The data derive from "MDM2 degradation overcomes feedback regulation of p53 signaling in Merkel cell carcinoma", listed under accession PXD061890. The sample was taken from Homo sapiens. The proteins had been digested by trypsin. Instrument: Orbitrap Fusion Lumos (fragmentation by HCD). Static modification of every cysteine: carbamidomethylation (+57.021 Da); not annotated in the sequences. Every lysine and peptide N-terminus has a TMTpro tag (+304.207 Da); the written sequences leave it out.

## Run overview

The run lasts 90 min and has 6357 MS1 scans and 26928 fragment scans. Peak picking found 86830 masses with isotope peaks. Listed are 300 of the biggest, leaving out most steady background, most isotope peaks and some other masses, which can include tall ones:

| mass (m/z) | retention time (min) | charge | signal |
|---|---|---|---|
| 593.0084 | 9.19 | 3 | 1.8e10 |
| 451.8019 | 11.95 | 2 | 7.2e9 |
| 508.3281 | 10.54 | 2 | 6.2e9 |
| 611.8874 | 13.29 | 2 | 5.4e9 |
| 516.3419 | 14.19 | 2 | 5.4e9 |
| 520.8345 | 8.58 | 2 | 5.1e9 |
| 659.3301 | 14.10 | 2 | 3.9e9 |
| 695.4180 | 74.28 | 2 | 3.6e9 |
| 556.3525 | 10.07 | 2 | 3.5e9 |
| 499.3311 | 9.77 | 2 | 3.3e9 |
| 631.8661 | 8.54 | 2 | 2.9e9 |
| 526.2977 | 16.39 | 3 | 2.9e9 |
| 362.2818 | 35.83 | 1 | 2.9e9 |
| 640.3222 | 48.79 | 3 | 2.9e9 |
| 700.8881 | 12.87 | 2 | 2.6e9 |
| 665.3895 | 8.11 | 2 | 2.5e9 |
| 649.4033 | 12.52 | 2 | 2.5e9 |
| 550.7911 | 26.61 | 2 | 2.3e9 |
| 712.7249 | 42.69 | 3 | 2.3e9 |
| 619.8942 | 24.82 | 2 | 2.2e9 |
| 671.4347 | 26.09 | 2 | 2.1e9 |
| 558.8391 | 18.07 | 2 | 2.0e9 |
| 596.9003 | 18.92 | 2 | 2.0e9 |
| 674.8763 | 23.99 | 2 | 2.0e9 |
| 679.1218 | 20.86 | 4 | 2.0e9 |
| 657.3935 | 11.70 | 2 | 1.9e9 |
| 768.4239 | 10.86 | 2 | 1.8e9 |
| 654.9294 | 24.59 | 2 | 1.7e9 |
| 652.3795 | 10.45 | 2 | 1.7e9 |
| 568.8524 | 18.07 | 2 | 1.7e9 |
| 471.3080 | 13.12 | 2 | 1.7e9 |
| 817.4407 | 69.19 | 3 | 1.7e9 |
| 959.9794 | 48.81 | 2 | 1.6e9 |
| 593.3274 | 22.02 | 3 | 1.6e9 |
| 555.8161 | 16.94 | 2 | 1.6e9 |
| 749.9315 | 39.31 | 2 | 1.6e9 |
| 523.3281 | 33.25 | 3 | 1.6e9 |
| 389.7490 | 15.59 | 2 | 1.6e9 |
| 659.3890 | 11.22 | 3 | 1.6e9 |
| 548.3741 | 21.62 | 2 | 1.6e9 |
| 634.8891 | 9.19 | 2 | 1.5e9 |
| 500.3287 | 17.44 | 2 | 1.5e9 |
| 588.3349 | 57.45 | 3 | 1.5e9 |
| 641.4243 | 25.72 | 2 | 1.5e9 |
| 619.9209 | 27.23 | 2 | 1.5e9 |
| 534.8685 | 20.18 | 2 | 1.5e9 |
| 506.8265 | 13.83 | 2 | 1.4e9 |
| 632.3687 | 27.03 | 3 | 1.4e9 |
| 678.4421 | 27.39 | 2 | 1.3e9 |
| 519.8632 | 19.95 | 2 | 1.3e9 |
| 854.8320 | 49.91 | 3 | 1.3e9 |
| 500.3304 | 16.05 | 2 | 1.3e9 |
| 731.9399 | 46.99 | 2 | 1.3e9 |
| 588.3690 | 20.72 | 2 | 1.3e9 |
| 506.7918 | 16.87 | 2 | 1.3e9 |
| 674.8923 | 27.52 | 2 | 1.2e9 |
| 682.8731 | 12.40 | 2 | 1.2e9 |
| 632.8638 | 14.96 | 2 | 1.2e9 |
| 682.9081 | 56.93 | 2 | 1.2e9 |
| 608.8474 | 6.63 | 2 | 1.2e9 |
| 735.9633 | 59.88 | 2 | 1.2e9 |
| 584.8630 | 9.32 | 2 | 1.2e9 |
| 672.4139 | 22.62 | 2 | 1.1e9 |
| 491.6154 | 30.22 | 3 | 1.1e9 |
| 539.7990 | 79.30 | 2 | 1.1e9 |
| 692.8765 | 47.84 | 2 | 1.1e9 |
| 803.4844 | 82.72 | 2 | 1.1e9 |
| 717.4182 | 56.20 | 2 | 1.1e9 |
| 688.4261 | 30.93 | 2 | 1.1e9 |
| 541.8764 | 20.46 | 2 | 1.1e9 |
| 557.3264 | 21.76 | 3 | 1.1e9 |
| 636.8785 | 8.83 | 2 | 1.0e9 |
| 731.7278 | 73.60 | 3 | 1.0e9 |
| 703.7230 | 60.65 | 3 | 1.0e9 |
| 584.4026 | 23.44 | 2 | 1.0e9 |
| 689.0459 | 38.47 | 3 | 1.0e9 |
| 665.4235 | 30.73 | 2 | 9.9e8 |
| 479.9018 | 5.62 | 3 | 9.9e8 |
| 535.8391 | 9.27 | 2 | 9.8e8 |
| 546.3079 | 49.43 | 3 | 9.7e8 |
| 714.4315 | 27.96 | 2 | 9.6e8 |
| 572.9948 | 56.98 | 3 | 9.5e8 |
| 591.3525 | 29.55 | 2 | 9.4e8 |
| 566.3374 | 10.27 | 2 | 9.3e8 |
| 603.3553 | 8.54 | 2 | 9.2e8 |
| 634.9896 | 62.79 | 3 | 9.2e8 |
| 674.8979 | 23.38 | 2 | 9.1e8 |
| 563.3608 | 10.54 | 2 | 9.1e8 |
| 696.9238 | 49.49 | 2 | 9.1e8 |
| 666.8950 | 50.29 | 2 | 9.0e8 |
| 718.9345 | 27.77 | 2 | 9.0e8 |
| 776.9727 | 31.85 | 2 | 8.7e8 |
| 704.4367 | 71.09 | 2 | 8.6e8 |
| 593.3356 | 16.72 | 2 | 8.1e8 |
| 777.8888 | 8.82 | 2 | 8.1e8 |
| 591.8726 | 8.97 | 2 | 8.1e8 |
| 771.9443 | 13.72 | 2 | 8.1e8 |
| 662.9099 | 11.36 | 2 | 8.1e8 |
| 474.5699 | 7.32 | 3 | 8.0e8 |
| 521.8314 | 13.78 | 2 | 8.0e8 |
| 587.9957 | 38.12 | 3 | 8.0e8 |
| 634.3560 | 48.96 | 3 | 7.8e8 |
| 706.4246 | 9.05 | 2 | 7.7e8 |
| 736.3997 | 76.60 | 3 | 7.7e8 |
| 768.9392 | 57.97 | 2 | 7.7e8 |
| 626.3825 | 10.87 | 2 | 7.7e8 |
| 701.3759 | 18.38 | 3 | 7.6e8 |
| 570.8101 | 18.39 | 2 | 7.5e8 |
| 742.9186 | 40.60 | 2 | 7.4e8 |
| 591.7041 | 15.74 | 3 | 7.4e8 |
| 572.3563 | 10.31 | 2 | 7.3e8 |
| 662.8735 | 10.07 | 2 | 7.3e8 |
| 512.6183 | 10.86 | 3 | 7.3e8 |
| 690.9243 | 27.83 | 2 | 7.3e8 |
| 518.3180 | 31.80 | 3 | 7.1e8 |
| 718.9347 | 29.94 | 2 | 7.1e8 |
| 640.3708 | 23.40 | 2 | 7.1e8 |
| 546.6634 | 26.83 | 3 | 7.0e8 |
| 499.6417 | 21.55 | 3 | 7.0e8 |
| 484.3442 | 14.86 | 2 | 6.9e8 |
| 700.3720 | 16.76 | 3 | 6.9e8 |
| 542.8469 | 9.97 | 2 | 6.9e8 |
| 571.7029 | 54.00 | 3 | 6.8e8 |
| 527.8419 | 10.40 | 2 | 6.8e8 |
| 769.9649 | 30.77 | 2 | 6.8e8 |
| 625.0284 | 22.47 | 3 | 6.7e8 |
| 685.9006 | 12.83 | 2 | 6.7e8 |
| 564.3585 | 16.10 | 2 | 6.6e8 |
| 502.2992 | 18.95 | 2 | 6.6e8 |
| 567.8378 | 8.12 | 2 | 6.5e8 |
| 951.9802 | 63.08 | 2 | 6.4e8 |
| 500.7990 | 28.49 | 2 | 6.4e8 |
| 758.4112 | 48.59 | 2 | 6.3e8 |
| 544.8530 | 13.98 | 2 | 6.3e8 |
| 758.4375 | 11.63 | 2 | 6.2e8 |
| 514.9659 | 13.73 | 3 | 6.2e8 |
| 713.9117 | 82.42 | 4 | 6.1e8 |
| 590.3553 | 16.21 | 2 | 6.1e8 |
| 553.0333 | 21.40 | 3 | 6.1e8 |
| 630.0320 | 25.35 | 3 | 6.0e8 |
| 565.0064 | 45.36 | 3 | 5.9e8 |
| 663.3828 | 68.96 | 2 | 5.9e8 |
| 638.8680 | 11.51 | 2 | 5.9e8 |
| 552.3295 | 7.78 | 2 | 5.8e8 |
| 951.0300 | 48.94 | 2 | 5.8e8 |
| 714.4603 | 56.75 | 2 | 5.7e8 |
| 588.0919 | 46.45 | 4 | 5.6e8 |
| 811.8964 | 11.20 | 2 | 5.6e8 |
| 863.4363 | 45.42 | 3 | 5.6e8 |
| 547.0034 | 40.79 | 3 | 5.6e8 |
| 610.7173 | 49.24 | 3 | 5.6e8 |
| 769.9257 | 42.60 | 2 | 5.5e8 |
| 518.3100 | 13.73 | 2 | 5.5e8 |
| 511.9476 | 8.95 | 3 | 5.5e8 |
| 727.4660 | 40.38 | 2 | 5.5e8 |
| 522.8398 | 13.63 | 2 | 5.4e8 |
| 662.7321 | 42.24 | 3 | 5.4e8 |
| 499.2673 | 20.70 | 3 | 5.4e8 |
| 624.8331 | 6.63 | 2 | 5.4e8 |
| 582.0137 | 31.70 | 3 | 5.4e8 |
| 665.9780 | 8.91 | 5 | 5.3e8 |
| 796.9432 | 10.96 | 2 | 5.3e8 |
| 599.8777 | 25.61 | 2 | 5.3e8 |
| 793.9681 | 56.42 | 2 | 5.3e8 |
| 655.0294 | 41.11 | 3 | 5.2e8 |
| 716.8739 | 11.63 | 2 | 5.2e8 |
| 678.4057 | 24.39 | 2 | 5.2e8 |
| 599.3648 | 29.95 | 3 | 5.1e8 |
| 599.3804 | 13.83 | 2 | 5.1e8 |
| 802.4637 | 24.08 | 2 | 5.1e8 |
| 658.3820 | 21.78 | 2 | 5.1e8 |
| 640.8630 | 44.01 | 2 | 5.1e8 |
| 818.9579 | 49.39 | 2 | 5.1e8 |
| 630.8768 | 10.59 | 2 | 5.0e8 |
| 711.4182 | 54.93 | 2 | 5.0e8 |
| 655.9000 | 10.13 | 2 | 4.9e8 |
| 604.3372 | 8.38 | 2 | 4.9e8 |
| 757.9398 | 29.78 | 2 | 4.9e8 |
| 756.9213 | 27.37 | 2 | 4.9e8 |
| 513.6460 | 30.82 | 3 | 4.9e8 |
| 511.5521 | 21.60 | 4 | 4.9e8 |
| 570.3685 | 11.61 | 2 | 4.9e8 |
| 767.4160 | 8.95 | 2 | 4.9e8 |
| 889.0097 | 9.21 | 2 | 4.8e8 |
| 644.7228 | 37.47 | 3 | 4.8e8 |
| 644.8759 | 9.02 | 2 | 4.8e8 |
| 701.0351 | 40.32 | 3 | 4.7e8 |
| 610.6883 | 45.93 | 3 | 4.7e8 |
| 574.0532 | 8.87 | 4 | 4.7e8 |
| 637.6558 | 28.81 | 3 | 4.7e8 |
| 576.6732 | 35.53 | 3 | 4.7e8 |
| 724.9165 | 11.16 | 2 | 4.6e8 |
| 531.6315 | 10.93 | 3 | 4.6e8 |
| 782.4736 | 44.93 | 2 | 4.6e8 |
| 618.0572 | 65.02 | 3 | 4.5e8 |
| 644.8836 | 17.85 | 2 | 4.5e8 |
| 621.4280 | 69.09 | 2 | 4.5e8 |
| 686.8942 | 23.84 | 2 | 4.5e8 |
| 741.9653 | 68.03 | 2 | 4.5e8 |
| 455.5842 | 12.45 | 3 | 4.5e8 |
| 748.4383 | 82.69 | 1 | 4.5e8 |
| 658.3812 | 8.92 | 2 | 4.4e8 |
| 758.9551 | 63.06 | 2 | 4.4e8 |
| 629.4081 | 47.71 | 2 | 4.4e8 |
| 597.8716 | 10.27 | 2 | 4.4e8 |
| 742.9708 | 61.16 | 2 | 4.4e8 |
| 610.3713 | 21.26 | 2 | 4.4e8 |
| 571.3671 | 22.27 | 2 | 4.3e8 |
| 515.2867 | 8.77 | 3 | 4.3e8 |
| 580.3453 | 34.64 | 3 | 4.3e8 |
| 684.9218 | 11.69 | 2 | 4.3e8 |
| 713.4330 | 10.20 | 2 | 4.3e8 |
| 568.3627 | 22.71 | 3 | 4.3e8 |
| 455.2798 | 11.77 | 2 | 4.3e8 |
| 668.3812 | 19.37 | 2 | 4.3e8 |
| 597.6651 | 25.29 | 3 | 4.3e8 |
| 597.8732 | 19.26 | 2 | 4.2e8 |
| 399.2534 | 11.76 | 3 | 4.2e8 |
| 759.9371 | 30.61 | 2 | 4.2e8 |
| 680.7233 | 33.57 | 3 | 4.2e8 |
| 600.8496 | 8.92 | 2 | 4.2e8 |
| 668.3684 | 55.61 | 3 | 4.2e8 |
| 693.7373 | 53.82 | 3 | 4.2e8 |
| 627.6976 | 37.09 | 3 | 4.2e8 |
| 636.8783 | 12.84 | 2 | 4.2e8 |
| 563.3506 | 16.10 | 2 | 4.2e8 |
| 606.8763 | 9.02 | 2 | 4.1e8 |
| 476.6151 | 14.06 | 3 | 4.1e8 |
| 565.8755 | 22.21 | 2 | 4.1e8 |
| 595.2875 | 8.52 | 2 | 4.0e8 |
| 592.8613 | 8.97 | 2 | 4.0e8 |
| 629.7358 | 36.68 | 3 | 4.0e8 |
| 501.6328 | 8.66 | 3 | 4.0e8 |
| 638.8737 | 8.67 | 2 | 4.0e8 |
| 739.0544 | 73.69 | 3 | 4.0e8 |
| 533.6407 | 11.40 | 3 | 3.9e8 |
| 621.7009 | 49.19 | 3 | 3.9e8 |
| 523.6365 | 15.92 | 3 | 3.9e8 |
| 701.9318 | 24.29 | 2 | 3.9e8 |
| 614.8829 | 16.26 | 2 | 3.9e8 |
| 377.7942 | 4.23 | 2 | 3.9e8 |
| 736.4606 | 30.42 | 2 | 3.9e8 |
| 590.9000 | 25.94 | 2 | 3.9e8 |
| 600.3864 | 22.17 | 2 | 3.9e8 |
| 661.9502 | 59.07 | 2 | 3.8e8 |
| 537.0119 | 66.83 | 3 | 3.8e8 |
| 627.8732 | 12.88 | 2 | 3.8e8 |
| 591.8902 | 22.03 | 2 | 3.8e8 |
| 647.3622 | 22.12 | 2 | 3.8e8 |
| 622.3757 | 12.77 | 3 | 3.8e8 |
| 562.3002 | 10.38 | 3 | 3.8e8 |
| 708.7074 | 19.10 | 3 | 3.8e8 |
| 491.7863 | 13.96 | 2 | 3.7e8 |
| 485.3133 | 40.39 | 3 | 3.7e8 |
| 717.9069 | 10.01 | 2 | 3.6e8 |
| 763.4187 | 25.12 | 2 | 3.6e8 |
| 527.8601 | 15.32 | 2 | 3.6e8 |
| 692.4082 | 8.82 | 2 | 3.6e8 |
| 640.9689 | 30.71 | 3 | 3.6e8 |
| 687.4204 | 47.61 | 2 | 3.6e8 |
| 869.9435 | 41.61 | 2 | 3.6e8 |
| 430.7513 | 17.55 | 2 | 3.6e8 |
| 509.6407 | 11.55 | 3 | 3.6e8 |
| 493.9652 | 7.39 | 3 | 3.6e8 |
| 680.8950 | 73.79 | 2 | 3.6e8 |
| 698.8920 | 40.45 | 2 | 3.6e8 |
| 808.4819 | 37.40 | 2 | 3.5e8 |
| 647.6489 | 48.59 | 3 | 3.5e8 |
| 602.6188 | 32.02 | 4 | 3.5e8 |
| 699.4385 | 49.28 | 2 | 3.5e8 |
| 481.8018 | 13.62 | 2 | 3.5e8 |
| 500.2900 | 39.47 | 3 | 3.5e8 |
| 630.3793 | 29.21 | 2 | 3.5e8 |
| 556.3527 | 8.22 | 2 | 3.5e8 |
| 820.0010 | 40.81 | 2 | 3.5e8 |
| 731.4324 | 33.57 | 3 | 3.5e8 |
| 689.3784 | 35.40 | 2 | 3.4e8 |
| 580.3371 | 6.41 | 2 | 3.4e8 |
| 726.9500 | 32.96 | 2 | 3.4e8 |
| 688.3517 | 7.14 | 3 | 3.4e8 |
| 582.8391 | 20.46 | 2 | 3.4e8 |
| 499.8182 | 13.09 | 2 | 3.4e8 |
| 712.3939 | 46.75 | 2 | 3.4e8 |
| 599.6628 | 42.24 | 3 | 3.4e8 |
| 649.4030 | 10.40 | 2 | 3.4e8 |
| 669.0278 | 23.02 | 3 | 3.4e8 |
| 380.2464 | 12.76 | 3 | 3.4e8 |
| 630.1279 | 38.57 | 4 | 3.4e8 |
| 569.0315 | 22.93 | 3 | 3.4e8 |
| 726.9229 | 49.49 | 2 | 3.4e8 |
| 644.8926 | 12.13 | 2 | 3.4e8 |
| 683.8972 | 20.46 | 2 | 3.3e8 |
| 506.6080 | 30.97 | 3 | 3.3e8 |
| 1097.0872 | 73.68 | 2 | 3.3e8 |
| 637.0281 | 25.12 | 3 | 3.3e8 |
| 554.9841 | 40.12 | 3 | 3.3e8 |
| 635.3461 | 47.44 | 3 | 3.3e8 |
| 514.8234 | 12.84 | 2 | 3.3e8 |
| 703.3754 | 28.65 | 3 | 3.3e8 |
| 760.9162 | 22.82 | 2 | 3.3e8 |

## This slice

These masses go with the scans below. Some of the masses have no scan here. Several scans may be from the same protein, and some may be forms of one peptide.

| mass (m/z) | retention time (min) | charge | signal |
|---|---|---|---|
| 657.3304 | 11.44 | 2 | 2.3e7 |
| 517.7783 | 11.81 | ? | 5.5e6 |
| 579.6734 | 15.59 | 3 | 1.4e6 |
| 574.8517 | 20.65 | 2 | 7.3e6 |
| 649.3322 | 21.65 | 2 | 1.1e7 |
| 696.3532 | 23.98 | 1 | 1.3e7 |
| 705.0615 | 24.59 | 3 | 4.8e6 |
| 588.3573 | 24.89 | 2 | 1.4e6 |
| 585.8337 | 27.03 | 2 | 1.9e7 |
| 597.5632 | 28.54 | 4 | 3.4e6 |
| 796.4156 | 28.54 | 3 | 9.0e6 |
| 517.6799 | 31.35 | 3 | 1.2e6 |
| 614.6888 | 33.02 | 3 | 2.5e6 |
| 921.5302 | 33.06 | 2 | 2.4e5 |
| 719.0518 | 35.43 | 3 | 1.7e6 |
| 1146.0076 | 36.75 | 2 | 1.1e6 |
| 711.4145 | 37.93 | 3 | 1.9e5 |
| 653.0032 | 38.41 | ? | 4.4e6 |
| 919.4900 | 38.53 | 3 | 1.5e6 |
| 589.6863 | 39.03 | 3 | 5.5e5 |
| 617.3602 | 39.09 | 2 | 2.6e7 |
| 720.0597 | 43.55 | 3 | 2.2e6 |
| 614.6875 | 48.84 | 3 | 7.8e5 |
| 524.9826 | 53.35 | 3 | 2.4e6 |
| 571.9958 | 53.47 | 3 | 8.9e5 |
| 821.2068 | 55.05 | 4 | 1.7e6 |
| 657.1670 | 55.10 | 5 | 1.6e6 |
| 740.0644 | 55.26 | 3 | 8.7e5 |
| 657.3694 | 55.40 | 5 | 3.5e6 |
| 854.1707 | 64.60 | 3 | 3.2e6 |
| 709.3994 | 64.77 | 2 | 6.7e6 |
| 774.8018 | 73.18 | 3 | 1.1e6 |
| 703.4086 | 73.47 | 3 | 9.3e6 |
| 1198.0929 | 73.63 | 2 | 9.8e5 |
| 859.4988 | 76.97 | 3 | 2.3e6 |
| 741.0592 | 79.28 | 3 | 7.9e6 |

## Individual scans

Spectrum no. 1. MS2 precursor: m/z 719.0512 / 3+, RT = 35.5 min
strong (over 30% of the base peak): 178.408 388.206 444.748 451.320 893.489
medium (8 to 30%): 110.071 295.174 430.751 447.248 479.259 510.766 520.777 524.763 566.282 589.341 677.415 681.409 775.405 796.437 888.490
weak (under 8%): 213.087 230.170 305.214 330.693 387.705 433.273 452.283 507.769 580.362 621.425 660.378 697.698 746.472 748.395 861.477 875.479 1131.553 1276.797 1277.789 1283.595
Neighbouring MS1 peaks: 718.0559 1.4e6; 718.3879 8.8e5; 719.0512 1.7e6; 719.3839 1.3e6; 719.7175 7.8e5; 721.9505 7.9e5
Interpreted peaks:
451.320  y(1)
580.362  y(2)
681.409  y(3)
796.437  y(4)
893.489  y(5)
447.248  y(5) 2+
452.283  b(1)
589.341  b(2)
295.174  b(2) 2+
660.378  b(3)
330.693  b(3) 2+
775.405  b(4)
388.206  b(4) 2+
888.490  b(5)
444.748  b(5) 2+
524.763  b(6) 2+
875.479  y(5)-H2O
1131.553  b(7)-H2O
566.282  b(7)-H2O 2+
213.087  internal PD
110.071  imm H
305.214  intact tag
Best match: FHADICTLPDTEK
Conf.: very high

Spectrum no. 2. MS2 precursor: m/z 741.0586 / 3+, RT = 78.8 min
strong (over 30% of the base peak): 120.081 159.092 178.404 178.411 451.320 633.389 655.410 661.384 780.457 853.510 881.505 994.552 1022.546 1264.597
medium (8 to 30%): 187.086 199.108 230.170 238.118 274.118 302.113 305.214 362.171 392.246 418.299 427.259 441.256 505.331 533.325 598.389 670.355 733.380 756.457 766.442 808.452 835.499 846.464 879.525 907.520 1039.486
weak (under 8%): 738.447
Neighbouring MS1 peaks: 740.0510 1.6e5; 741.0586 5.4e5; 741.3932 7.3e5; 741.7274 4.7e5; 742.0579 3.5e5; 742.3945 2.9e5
Interpreted peaks: no ion series assigned
Best match: none found

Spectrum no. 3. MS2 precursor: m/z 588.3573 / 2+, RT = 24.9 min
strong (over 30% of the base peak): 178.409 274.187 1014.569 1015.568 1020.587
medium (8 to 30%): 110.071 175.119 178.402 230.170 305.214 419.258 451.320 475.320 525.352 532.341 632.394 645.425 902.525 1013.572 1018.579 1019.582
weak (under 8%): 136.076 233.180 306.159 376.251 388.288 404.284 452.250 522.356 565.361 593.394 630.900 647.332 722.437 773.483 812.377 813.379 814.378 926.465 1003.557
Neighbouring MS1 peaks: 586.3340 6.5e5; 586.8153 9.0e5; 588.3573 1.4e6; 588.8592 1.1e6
Interpreted peaks:
175.119  y(1)
274.187  y(2)
419.258  b(1)
532.341  b(2)
645.425  b(3)
773.483  b(4)
902.525  b(5)
305.214  intact tag
Best match: NILQEVR
Conf.: very high

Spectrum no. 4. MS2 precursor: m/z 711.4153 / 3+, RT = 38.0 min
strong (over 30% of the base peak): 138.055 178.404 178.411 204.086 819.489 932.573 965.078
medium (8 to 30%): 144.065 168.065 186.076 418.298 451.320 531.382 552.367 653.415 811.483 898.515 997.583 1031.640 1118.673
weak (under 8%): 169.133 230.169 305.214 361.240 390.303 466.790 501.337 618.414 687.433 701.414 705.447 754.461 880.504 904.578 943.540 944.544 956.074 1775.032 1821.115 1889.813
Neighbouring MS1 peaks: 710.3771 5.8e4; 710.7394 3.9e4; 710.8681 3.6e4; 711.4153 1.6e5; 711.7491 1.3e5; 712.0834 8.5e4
Interpreted peaks:
451.320  y(1)
552.367  y(2)
653.415  y(3)
754.461  y(4)
811.483  y(5)
898.515  y(6)
997.583  y(7)
418.298  b(1)
531.382  b(2)
618.414  b(3)
705.447  b(4)
819.489  b(5)
932.573  b(6)
1031.640  b(7)
1118.673  b(8)
880.504  y(6)-H2O
687.433  b(4)-H2O
390.303  a(1)
904.578  a(6)
138.055  oxonium HexNAc fragment
144.065  oxonium HexNAc fragment
168.065  oxonium HexNAc-2H2O
186.076  oxonium HexNAc-H2O
204.086  oxonium HexNAc
965.078  Y0 2+
305.214  intact tag
Best match: IISSNIVSGTTTK with O-linked sugar of composition HexNAc1 (+203.079 Da); the site is not settled
Conf.: high

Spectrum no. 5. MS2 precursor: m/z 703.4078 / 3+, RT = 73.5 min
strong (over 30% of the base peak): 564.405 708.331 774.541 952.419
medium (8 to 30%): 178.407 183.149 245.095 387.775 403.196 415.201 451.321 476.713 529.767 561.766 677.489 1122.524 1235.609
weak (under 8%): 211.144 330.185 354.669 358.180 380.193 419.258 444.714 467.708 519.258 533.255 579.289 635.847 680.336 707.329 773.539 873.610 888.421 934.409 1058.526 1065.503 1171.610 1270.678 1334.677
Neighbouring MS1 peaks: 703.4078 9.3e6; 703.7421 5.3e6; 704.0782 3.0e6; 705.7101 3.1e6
Interpreted peaks:
451.321  y(1)
564.405  y(2)
677.489  y(3)
774.541  y(4)
387.775  y(4) 2+
873.610  y(5)
419.258  b(1)
579.289  b(2)
708.331  b(3)
952.419  b(5)
1065.503  b(6)
1122.524  b(7)
1235.609  b(8)
1334.677  b(9)
888.421  b(5)-CH4SO
934.409  b(5)-H2O
1058.526  b(7)-CH4SO
1171.610  b(8)-CH4SO
1270.678  b(9)-CH4SO
680.336  a(3)
183.149  internal PI-CO
211.144  internal PI
245.095  internal PM[Oxidation]
358.180  internal PM[Oxidation]I
415.201  internal PM[Oxidation]IG
Best match: NCEPM[Oxidation]IGLVPILK
Conf.: very high

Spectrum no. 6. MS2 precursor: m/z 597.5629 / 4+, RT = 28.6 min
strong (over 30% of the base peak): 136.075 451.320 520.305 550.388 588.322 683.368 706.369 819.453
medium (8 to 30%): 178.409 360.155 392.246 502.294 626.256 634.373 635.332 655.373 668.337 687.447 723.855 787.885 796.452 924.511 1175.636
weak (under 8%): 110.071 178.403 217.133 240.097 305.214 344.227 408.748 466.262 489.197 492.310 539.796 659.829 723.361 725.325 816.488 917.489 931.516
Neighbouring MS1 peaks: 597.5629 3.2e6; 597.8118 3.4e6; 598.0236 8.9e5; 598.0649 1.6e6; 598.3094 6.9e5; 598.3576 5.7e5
Interpreted peaks:
451.320  y(1)
550.388  y(2)
687.447  y(3)
344.227  y(3) 2+
816.488  y(4)
408.748  y(4) 2+
931.516  y(5)
466.262  y(5) 2+
539.796  y(6) 2+
1175.636  y(7)
588.322  y(7) 2+
668.337  y(8) 2+
392.246  b(1)
520.305  b(2)
683.368  b(3)
796.452  b(4)
924.511  b(5)
659.829  y(8)-NH3 2+
723.361  y(9)-H2O 2+
723.855  y(9)-NH3 2+
787.885  y(10)-NH3 2+
502.294  b(2)-H2O
492.310  a(2)
655.373  a(3)
360.155  internal PFD
489.197  internal PFDE
626.256  internal PFDEH
725.325  internal PFDEHV
110.071  imm H
136.075  imm Y
305.214  intact tag
Best match: SQYLQQCPFDEHVK
Conf.: very high

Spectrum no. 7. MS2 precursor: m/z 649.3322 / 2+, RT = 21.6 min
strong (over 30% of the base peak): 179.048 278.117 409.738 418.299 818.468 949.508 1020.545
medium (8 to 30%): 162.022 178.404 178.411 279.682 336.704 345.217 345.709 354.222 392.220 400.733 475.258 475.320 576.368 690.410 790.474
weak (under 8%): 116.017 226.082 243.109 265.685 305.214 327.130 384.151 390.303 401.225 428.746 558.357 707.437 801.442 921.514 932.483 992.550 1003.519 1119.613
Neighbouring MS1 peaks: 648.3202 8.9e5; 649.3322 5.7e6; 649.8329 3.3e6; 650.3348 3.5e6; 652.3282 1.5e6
Interpreted peaks:
179.048  y(1)
278.117  y(2)
418.299  b(1)
475.320  b(2)
576.368  b(3)
690.410  b(4)
818.468  b(5)
949.508  b(6)
1020.545  b(7)
1119.613  b(8)
558.357  b(3)-H2O
801.442  b(5)-NH3
932.483  b(6)-NH3
1003.519  b(7)-NH3
390.303  a(1)
790.474  a(5)
921.514  a(6)
992.550  a(7)
243.109  internal NQ
305.214  intact tag
Best match: IGTNQMAVC
Conf.: very high

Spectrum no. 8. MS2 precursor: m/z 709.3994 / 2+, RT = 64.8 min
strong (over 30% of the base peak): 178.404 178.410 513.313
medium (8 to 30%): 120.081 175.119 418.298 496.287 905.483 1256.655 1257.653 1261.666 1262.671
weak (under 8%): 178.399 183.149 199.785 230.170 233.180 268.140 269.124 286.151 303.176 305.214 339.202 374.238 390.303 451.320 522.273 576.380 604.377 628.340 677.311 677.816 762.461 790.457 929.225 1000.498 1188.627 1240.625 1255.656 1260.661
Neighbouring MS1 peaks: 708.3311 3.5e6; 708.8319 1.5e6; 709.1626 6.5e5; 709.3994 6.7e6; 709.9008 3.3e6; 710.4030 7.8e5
Interpreted peaks:
175.119  y(1)
303.176  y(2)
513.313  y(4)
628.340  y(5)
1000.498  y(7)
418.298  b(1)
604.377  b(2)
790.457  b(3)
905.483  b(4)
286.151  y(2)-NH3
496.287  y(4)-NH3
390.303  a(1)
576.380  a(2)
762.461  a(3)
339.202  internal PIQ
305.214  intact tag
Best match: LWWDPIQR
Conf.: very high

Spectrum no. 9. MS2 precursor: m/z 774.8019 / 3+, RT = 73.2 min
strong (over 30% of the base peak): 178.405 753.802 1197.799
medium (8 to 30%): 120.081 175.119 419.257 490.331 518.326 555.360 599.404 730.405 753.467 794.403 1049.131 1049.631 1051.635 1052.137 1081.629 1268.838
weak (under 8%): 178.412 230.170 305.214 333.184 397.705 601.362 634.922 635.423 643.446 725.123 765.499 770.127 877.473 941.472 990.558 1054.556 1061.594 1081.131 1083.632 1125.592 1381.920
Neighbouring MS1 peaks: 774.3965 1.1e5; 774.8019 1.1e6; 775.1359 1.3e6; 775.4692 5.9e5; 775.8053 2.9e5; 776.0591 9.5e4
Interpreted peaks:
175.119  y(1)
555.360  y(5)
1197.799  y(8)
599.404  y(8) 2+
1268.838  y(9)
634.922  y(9) 2+
1381.920  y(10)
419.257  b(1)
518.326  b(2)
794.403  b(4)
941.472  b(5)
1054.556  b(6)
1125.592  b(7)
601.362  b(3)-CH4SO
730.405  b(4)-CH4SO
877.473  b(5)-CH4SO
990.558  b(6)-CH4SO
1061.594  b(7)-CH4SO
490.331  a(2)
753.467  precursor-CH4SO 3+
643.446  internal PLK
120.081  imm F
305.214  intact tag
635.423  y(9) 2+ M+1
Best match: NVM[Oxidation]EFLAPLKPVAIR
Conf.: very high

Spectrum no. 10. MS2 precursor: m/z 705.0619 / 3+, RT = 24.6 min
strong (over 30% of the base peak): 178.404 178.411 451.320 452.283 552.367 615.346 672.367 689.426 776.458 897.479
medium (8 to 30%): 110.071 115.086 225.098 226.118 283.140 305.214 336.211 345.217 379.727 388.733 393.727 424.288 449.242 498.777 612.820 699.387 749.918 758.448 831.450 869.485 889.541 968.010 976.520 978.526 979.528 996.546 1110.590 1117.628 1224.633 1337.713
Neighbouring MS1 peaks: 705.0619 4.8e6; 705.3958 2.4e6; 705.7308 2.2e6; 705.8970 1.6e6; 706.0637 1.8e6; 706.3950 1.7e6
Interpreted peaks:
451.320  y(1)
552.367  y(2)
689.426  y(3)
345.217  y(3) 2+
776.458  y(4)
388.733  y(4) 2+
889.541  y(5)
1117.628  y(7)
749.918  y(11) 2+
831.450  y(12) 2+
452.283  b(1)
615.346  b(2)
672.367  b(3)
897.479  b(5)
996.546  b(6)
1110.590  b(7)
1224.633  b(8)
1337.713  b(9)
336.211  y(3)-H2O 2+
758.448  y(4)-H2O
379.727  y(4)-H2O 2+
979.528  b(6)-NH3
424.288  a(1)
869.485  a(5)
699.387  precursor-NH3 3+
225.098  internal SH
226.118  internal PQ
283.140  internal GPQ
110.071  imm H
305.214  intact tag
Best match: FYGPQVNNISHTK
Conf.: very high

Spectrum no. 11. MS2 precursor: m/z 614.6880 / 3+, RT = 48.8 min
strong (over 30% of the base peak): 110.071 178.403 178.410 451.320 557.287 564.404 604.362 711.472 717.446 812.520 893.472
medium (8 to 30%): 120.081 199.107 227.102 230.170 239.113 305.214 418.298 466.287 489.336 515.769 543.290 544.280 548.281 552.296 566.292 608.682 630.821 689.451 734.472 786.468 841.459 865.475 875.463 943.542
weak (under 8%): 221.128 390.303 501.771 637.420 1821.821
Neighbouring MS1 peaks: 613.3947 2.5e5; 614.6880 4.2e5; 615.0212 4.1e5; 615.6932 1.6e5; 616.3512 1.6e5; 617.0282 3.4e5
Interpreted peaks:
451.320  y(1)
564.404  y(2)
711.472  y(3)
812.520  y(4)
418.298  b(1)
489.336  b(2)
604.362  b(3)
717.446  b(4)
515.769  b(6) 2+
566.292  b(7) 2+
557.287  b(7)-H2O 2+
630.821  b(8)-H2O 2+
390.303  a(1)
689.451  a(4)
608.682  precursor-H2O 3+
110.071  imm H
120.081  imm F
305.214  intact tag
Best match: IADLCH[Oxidation]TFIK
Conf.: moderate

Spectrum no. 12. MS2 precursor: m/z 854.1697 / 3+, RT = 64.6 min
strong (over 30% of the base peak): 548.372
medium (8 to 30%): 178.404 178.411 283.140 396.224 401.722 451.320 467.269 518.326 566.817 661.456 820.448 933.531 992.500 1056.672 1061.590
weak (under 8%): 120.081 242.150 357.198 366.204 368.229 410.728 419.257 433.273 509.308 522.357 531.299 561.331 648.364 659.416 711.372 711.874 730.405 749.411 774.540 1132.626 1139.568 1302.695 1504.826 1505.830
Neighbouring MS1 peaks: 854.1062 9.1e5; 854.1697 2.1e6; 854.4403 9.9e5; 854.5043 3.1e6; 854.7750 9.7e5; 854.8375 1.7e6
Interpreted peaks:
451.320  y(1)
548.372  y(2)
661.456  y(3)
774.540  y(4)
1056.672  y(7)
433.273  b(1)
561.331  b(2)
648.364  b(3)
749.411  b(4)
820.448  b(5)
933.531  b(6)
1061.590  b(7)
1132.626  b(8)
1504.826  b(12)
1302.695  b(10)-H2O
242.150  internal LQ
283.140  internal PAN
396.224  internal PANL
509.308  internal PANLL
1505.830  b(12) M+1
Best match: QQSTALQASTLAPANLLPK
Conf.: very high

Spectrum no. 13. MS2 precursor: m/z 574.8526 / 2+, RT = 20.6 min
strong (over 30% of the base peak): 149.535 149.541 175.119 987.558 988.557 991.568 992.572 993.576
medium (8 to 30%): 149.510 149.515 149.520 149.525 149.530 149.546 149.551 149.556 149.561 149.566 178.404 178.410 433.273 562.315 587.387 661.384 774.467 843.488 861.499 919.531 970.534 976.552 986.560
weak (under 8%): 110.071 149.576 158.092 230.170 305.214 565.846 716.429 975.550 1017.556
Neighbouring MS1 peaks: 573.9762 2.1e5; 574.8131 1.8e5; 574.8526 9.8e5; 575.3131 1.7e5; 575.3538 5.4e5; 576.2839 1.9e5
Interpreted peaks:
175.119  y(1)
587.387  y(5)
716.429  y(6)
433.273  b(1)
562.315  b(2)
661.384  b(3)
774.467  b(4)
861.499  b(5)
158.092  y(1)-NH3
843.488  b(5)-H2O
565.846  precursor-H2O 2+
305.214  intact tag
Best match: QEVLSLR
Conf.: very high

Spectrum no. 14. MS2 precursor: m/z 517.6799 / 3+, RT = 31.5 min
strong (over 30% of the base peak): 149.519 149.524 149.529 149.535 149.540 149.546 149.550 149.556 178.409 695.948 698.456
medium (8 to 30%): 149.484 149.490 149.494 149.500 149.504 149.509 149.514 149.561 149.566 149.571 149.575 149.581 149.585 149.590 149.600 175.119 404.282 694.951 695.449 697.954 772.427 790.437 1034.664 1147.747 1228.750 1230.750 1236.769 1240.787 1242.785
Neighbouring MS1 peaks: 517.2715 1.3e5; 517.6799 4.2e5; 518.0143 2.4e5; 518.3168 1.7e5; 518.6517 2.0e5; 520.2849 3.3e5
Interpreted peaks:
175.119  y(1)
1034.664  y(6)
1147.747  y(7)
404.282  b(1)
Best match: VITLVKNR
Conf.: high

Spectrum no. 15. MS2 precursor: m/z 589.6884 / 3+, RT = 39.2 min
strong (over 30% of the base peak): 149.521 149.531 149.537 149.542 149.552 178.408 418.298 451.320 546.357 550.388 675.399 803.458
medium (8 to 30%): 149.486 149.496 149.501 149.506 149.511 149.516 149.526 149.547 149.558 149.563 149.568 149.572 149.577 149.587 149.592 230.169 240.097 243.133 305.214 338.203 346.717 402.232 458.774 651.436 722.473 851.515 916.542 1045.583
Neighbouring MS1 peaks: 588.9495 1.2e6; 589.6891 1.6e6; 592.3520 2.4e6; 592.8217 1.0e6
Interpreted peaks:
451.320  y(1)
550.388  y(2)
651.436  y(3)
722.473  y(4)
851.515  y(5)
418.298  b(1)
546.357  b(2)
675.399  b(3)
803.458  b(4)
916.542  b(5)
1045.583  b(6)
305.214  intact tag
Best match: LQEQLEATVK
Conf.: very high

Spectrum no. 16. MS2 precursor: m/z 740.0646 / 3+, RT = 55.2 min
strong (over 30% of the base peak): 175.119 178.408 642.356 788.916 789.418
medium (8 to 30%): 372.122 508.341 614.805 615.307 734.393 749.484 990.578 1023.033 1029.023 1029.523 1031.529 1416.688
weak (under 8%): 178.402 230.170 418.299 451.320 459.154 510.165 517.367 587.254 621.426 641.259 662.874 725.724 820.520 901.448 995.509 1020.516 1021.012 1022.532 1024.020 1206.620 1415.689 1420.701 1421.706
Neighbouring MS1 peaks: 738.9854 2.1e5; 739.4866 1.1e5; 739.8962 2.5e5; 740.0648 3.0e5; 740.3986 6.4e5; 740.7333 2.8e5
Interpreted peaks:
175.119  y(1)
642.356  y(6)
1206.620  y(11)
418.299  b(1)
517.367  b(2)
788.916  b(12) 2+
1022.532  b(17) 2+
734.393  precursor-NH3 3+
789.418  b(12) 2+ M+1
Best match: LVTSIGDVVNHDPVVGDR with a sodium ion in place of a proton (+21.982 Da) (unlocalised)
Conf.: low

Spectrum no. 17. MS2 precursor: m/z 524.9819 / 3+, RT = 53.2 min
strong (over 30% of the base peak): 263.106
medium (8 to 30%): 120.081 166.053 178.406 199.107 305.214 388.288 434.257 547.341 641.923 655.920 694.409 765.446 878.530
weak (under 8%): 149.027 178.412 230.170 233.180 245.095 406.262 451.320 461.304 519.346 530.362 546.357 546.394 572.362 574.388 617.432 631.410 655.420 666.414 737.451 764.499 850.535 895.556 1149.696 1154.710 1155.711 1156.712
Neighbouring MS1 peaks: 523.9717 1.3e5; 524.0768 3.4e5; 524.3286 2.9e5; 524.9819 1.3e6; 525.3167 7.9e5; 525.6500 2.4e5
Interpreted peaks:
166.053  y(1)
263.106  y(2)
434.257  b(1)
547.341  b(2)
694.409  b(3)
765.446  b(4)
878.530  b(5)
655.920  b(6) 2+
199.107  y(2)-CH4SO
245.095  y(2)-H2O
631.410  y(3)-CH4SO
406.262  a(1)
519.346  a(2)
666.414  a(3)
737.451  a(4)
850.535  a(5)
530.362  internal KP
546.394  internal LK
617.432  internal ALK
764.499  internal FALK
120.081  imm F
305.214  intact tag
Best match: ELFALKPM[Oxidation]
Conf.: very high

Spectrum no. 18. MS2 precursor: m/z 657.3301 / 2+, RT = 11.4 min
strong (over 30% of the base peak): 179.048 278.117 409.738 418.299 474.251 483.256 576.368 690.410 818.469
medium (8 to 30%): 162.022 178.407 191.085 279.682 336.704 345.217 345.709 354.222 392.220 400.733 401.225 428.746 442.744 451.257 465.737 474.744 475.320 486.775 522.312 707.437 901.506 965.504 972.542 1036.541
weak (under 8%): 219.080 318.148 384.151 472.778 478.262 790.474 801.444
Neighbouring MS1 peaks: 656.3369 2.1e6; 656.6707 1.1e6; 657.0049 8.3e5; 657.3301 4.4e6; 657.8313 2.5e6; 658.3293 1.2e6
Compared with scan 7, the neutral mass is about 16.00 Da heavier. Recurring here: scan 7's b(1), b(2), b(3), b(4), b(5), y(1) and y(2). Shifted by that mass: scan 7's b(6) to 965.504, b(7) to 1036.541.
Interpreted peaks:
179.048  y(1)
278.117  y(2)
418.299  b(1)
475.320  b(2)
576.368  b(3)
690.410  b(4)
818.469  b(5)
965.504  b(6)
1036.541  b(7)
801.444  b(5)-NH3
901.506  b(6)-CH4SO
972.542  b(7)-CH4SO
790.474  a(5)
318.148  internal M[Oxidation]AV
Best match: IGTNQM[Oxidation]AVC
Conf.: very high

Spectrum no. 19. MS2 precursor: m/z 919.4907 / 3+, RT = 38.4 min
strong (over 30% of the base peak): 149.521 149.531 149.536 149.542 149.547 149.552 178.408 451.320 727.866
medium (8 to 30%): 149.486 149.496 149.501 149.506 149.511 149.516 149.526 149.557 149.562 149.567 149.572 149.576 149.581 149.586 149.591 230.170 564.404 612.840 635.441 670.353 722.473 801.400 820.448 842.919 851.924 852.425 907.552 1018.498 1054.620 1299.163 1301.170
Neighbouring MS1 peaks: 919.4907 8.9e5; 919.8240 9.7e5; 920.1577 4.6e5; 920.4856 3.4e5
Interpreted peaks:
451.320  y(1)
564.404  y(2)
635.441  y(3)
722.473  y(4)
907.552  y(6)
1054.620  y(7)
612.840  b(5) 2+
670.353  b(6) 2+
727.866  b(7) 2+
801.400  b(8) 2+
851.924  b(9) 2+
842.919  b(9)-H2O 2+
852.425  b(9) 2+ M+1
Best match: KEENDDDFTFGQSALK
Conf.: very high

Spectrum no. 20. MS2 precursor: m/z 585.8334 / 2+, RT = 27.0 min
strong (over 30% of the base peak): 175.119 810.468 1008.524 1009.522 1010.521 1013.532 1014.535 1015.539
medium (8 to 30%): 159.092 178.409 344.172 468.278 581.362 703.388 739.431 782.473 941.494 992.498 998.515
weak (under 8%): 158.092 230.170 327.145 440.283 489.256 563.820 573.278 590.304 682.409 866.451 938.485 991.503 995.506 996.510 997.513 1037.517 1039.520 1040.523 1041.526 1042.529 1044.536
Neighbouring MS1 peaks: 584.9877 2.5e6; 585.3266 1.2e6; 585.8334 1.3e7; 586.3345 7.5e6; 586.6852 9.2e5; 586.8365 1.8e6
Interpreted peaks:
175.119  y(1)
489.256  y(4)
590.304  y(5)
703.388  y(6)
468.278  b(1)
581.362  b(2)
682.409  b(3)
739.431  b(4)
810.468  b(5)
158.092  y(1)-NH3
344.172  y(2)-NH3
573.278  y(5)-NH3
440.283  a(1)
782.473  a(5)
159.092  imm W
Best match: YLTGAWR
Conf.: very high

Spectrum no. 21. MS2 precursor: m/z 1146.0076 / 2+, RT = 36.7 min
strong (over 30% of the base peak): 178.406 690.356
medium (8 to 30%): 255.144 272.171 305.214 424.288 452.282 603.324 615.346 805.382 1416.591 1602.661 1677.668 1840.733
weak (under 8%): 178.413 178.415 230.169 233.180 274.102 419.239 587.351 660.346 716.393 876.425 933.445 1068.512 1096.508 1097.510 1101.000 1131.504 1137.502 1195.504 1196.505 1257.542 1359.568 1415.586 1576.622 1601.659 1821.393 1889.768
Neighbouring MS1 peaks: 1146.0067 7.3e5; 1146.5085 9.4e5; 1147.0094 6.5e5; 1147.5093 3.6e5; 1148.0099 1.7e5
Interpreted peaks:
272.171  y(2)
419.239  y(3)
603.324  y(5)
690.356  y(6)
805.382  y(7)
1195.504  y(10)
1415.586  y(12)
452.282  b(1)
615.346  b(2)
716.393  b(3)
876.425  b(4)
933.445  b(5)
1096.508  b(6)
1601.659  b(10)
255.144  y(2)-NH3
424.288  a(1)
587.351  a(2)
1068.512  a(6)
1137.502  precursor-NH3 2+
305.214  intact tag
1097.510  b(6) M+1
1416.591  y(12) M+1
Best match: FYTCGYCTEDSPSFPR
Conf.: very high

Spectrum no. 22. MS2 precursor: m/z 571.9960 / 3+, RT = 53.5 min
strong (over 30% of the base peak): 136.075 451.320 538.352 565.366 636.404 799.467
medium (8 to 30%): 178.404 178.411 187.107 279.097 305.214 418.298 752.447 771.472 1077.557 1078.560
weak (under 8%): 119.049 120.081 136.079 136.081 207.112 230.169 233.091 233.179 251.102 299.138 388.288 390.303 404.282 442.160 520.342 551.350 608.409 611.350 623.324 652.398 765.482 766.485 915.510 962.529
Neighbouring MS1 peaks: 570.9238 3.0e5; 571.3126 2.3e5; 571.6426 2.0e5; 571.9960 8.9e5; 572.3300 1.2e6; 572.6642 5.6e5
Interpreted peaks:
451.320  y(1)
538.352  y(2)
752.447  y(4)
915.510  y(5)
418.298  b(1)
565.366  b(2)
636.404  b(3)
799.467  b(4)
962.529  b(5)
1077.557  b(6)
520.342  y(2)-H2O
390.303  a(1)
608.409  a(3)
771.472  a(4)
187.107  internal VS
251.102  internal YD-CO
279.097  internal YD
442.160  internal YYD
120.081  imm F
136.075  imm Y
305.214  intact tag
1078.560  b(6) M+1
Best match: IFAYYDVSK
Conf.: very high

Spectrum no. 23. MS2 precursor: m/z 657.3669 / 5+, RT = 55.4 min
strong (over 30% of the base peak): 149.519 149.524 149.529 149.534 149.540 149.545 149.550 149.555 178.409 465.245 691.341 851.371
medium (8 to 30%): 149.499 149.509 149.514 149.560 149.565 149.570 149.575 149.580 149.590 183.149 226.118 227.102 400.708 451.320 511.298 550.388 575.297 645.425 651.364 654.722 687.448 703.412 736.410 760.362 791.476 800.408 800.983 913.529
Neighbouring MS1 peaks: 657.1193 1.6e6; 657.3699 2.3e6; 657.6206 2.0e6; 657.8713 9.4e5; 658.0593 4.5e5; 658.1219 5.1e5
Interpreted peaks:
451.320  y(1)
550.388  y(2)
687.448  y(3)
651.364  y(8) 2+
703.412  y(12) 3+
465.245  b(1)
691.341  b(3)
851.371  b(4)
Best match: CPECPLLFVQKPELM[Oxidation]QHVK via the M+1 peak
Conf.: high

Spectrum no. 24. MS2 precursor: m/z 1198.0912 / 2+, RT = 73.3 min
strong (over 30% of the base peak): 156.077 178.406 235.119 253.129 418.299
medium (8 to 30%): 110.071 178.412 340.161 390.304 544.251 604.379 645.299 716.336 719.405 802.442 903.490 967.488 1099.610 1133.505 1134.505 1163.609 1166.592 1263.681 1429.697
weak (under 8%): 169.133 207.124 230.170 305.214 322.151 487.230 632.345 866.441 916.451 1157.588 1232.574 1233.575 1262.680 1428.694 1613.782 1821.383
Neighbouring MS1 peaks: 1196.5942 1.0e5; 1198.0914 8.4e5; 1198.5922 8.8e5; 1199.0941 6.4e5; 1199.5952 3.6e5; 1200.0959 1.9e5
Interpreted peaks:
156.077  y(1)
253.129  y(2)
340.161  y(3)
487.230  y(4)
544.251  y(5)
645.299  y(6)
716.336  y(7)
916.451  y(9)
1133.505  y(11)
1232.574  y(12)
1428.694  y(14)
418.299  b(1)
604.379  b(2)
719.405  b(3)
866.441  b(4)
967.488  b(5)
1163.609  b(7)
1262.680  b(8)
235.119  y(2)-H2O
322.151  y(3)-H2O
802.442  b(4)-CH4SO
903.490  b(5)-CH4SO
1099.610  b(7)-CH4SO
390.304  a(1)
110.071  imm H
305.214  intact tag
1134.505  y(11) M+1
1233.575  y(12) M+1
1429.697  y(14) M+1
Best match: IWDM[Oxidation]TPVVGCSLATGFSPH
Conf.: very high

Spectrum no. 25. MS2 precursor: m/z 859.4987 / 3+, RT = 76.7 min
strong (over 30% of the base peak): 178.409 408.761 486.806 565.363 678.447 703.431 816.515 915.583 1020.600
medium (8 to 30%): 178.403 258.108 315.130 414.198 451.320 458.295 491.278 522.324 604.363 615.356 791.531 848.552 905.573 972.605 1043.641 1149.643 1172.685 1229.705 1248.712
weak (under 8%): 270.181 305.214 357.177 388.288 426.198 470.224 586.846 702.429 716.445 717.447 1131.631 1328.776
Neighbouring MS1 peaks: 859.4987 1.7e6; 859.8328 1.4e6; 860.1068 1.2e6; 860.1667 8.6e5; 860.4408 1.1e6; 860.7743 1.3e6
Interpreted peaks:
451.320  y(1)
565.363  y(2)
678.447  y(3)
791.531  y(4)
848.552  y(5)
905.573  y(6)
1020.600  y(7)
1149.643  y(8)
1248.712  y(9)
491.278  b(2)
604.363  b(3)
703.431  b(4)
816.515  b(5)
915.583  b(6)
972.605  b(7)
1043.641  b(8)
1172.685  b(9)
1229.705  b(10)
1328.776  b(11)
1131.631  y(8)-H2O
258.108  internal GAE
270.181  internal IVG
315.130  internal GAEG
357.177  internal VGAE
305.214  intact tag
Best match: ADLVIVGAEGVVEN[Deamidated]GGIINK
Conf.: very high

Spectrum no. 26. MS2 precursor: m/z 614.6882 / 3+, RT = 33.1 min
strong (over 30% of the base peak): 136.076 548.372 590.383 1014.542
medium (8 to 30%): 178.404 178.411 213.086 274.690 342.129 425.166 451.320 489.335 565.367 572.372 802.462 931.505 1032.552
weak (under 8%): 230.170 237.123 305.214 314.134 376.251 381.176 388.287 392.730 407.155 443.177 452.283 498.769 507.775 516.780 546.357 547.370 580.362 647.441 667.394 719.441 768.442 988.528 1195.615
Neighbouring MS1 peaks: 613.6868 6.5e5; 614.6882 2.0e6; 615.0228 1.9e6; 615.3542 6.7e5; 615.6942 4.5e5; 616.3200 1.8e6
Interpreted peaks:
451.320  y(1)
548.372  y(2)
274.690  y(2) 2+
647.441  y(3)
376.251  b(1)
489.335  b(2)
590.383  b(3)
802.462  b(5)
931.505  b(6)
1032.552  b(7)
1195.615  b(8)
572.372  b(3)-H2O
1014.542  b(7)-H2O
213.086  internal PD
314.134  internal TPD
342.129  internal PDE
443.177  internal TPDE
136.076  imm Y
305.214  intact tag
Best match: ALTPDETYVPK
Conf.: very high

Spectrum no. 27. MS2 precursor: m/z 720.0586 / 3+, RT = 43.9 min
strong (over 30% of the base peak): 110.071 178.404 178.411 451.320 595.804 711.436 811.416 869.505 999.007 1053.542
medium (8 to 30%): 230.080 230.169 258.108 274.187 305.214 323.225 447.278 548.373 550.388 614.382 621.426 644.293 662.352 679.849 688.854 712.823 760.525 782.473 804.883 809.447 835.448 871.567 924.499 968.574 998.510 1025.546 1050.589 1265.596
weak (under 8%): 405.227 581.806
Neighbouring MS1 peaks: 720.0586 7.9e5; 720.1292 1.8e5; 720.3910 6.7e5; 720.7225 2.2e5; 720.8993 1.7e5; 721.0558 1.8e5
Interpreted peaks:
451.320  y(1)
614.382  y(2)
711.436  y(3)
782.473  y(4)
869.505  y(5)
968.574  y(6)
811.416  b(4)
924.499  b(5)
1053.542  b(6)
595.804  b(7) 2+
688.854  b(9) 2+
679.849  b(9)-H2O 2+
1025.546  a(6)
110.071  imm H
305.214  intact tag
Best match: TFEELEHVSAPYK
Conf.: very high

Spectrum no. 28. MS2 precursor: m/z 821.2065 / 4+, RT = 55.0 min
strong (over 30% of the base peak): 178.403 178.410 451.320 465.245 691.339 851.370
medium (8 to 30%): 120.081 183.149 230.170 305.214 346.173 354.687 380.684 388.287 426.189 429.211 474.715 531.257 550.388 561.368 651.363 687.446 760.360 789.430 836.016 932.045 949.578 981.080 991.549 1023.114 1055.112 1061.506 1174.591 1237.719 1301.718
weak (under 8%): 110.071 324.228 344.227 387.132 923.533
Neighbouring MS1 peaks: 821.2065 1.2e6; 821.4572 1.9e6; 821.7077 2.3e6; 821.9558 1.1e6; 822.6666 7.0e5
Interpreted peaks:
451.320  y(1)
550.388  y(2)
687.446  y(3)
344.227  y(3) 2+
1301.718  y(8)
651.363  y(8) 2+
981.080  y(11) 2+
465.245  b(1)
691.339  b(3)
851.370  b(4)
1061.506  b(6)
1174.591  b(7)
1237.719  y(8)-CH4SO
324.228  internal PLL
387.132  internal PEC
561.368  internal QK
110.071  imm H
120.081  imm F
305.214  intact tag
Best match: CPECPLLFVQKPELM[Oxidation]QHVK
Conf.: very high

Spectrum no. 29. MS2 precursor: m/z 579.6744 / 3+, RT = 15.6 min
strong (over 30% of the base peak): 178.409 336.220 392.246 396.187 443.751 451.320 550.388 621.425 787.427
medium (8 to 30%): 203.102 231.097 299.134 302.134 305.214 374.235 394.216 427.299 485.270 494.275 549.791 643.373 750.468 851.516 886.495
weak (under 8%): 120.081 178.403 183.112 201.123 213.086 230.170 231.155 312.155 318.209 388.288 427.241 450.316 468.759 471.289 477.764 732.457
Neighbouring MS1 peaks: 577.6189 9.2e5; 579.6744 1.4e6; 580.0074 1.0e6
Interpreted peaks:
451.320  y(1)
550.388  y(2)
621.425  y(3)
750.468  y(4)
851.516  y(5)
392.246  b(1)
787.427  b(5)
886.495  b(6)
732.457  y(4)-H2O
471.289  b(2)-H2O
183.112  internal VT-H2O
201.123  internal VT
203.102  internal TE-CO
213.086  internal TE-H2O
231.097  internal TE
299.134  internal P[Oxidation]GQ
302.134  internal TEA
396.187  internal PP[Oxidation]GQ
305.214  intact tag
Best match: SPP[Oxidation]GQVTEAVK
Conf.: low

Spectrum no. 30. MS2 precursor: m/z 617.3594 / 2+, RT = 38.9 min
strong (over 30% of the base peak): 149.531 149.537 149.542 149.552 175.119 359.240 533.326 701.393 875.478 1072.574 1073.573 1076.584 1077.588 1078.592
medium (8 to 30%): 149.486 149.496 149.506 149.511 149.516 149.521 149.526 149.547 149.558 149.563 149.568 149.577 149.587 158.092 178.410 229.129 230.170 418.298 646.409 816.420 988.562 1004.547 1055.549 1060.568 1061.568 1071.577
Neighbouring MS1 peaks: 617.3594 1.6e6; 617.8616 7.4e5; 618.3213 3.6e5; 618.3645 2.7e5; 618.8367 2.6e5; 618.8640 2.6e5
Interpreted peaks:
175.119  y(1)
359.240  y(3)
701.393  y(6)
816.420  y(7)
418.298  b(1)
533.326  b(2)
646.409  b(3)
875.478  b(5)
988.562  b(6)
158.092  y(1)-NH3
229.129  y(2)-NH3
Best match: LDLNDLAR
Conf.: very high

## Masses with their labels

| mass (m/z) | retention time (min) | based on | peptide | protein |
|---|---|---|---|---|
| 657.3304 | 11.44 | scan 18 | IGTNQM[Oxidation]AVC | EIF2B1 |
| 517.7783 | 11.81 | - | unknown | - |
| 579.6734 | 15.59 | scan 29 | SPP[Oxidation]GQVTEAVK (uncertain) | AKR1B1, if the peptide is right |
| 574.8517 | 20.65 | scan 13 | QEVLSLR | SASS6 |
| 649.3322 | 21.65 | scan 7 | IGTNQMAVC | EIF2B1 |
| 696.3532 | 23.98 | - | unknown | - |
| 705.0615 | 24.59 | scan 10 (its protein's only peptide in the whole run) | FYGPQVNNISHTK | WASL (rests on one peptide) |
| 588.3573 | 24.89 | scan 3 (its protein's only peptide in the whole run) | NILQEVR | KIF19 (rests on one peptide) |
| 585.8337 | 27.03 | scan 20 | YLTGAWR | ALG5 |
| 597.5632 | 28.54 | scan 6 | SQYLQQCPFDEHVK | ALB of Bos taurus, a contaminant |
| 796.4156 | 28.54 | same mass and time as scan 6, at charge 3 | SQYLQQCPFDEHVK | ALB of Bos taurus, a contaminant |
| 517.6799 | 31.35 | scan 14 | VITLVKNR | ALG5 |
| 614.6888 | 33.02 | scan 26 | ALTPDETYVPK | ALB of Bos taurus, a contaminant |
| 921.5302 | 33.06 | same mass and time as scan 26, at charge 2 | ALTPDETYVPK | ALB of Bos taurus, a contaminant |
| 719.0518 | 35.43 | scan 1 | FHADICTLPDTEK | ALB of Bos taurus, a contaminant |
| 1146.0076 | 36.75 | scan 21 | FYTCGYCTEDSPSFPR | ZNF592 |
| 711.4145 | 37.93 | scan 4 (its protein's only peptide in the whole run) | IISSNIVSGTTTK + O-linked sugar of composition HexNAc1 (+203.079 Da) (site open) | EMSY (rests on one peptide) |
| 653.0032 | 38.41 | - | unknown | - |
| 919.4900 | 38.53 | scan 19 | KEENDDDFTFGQSALK | SRBD1 |
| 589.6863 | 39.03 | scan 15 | LQEQLEATVK | SASS6 |
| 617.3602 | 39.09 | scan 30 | LDLNDLAR | SCGN |
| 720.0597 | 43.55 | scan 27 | TFEELEHVSAPYK | SRBD1 |
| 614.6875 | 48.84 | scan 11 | IADLCH[Oxidation]TFIK (uncertain) | EIF2B1, if the peptide is right |
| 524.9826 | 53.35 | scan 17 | ELFALKPM[Oxidation] | TARS1 |
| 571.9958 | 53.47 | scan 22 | IFAYYDVSK | SCGN |
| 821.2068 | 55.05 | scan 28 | CPECPLLFVQKPELM[Oxidation]QHVK | ZNF592 |
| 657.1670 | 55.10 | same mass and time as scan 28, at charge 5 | CPECPLLFVQKPELM[Oxidation]QHVK | ZNF592 |
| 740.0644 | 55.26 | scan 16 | LVTSIGDVVNHDPVVGDR plus a sodium ion in place of a proton (+21.982 Da), site not determined (only a guess) | PYGB, if the peptide is right |
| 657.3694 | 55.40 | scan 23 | CPECPLLFVQKPELM[Oxidation]QHVK via the M+1 peak | ZNF592 |
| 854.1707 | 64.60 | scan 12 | QQSTALQASTLAPANLLPK | ZNF592 |
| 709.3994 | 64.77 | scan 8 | LWWDPIQR | WDFY1 |
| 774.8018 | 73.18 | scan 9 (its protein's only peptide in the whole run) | NVM[Oxidation]EFLAPLKPVAIR | RBM19 (rests on one peptide) |
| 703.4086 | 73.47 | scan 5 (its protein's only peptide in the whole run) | NCEPM[Oxidation]IGLVPILK | MRPS7 (rests on one peptide) |
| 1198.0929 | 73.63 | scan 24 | IWDM[Oxidation]TPVVGCSLATGFSPH | WDFY1 |
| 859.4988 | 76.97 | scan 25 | ADLVIVGAEGVVEN[Deamidated]GGIINK | EIF2B1 |
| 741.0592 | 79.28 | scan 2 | unknown | - |

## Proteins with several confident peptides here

- Scans 1, 6 and 26: 3 peptides of Albumin (ALB, P02769, Bos taurus), a common contaminant. These scans cover residues 52-65, 513-523 and 532-544 of its 607 residues.
- Scans 7, 18 and 25: 2 peptides of Translation initiation factor eIF2B subunit alpha (EIF2B1, Q14232). These scans cover residues 190-218 of its 305 residues. Scan 11 may belong here too.
- Scans 8 and 24: 2 peptides of WD repeat and FYVE domain-containing protein 1 (WDFY1, Q8IWB7). These scans cover residues 205-212 and 392-410 of its 410 residues.
- Scans 12, 21, 23 and 28: 3 peptides of Zinc finger protein 592 (ZNF592, Q92610). These scans cover residues 483-501, 894-912 and 1042-1057 of its 1267 residues.
- Scans 13 and 15: 2 peptides of Spindle assembly abnormal protein 6 homolog (SASS6, Q6UVJ0). These scans cover residues 294-300 and 446-455 of its 657 residues.
- Scans 14 and 20: 2 peptides of Dolichyl-phosphate beta-glucosyltransferase (ALG5, Q9Y673). These scans cover residues 134-141 and 310-316 of its 324 residues.
- Scans 19 and 27: 2 peptides of S1 RNA-binding domain-containing protein 1 (SRBD1, Q8N5C6). These scans cover residues 167-182 and 304-316 of its 995 residues.
- Scans 22 and 30: 2 peptides of Secretagogin (SCGN, O76038). These scans cover residues 169-176 and 205-213 of its 276 residues.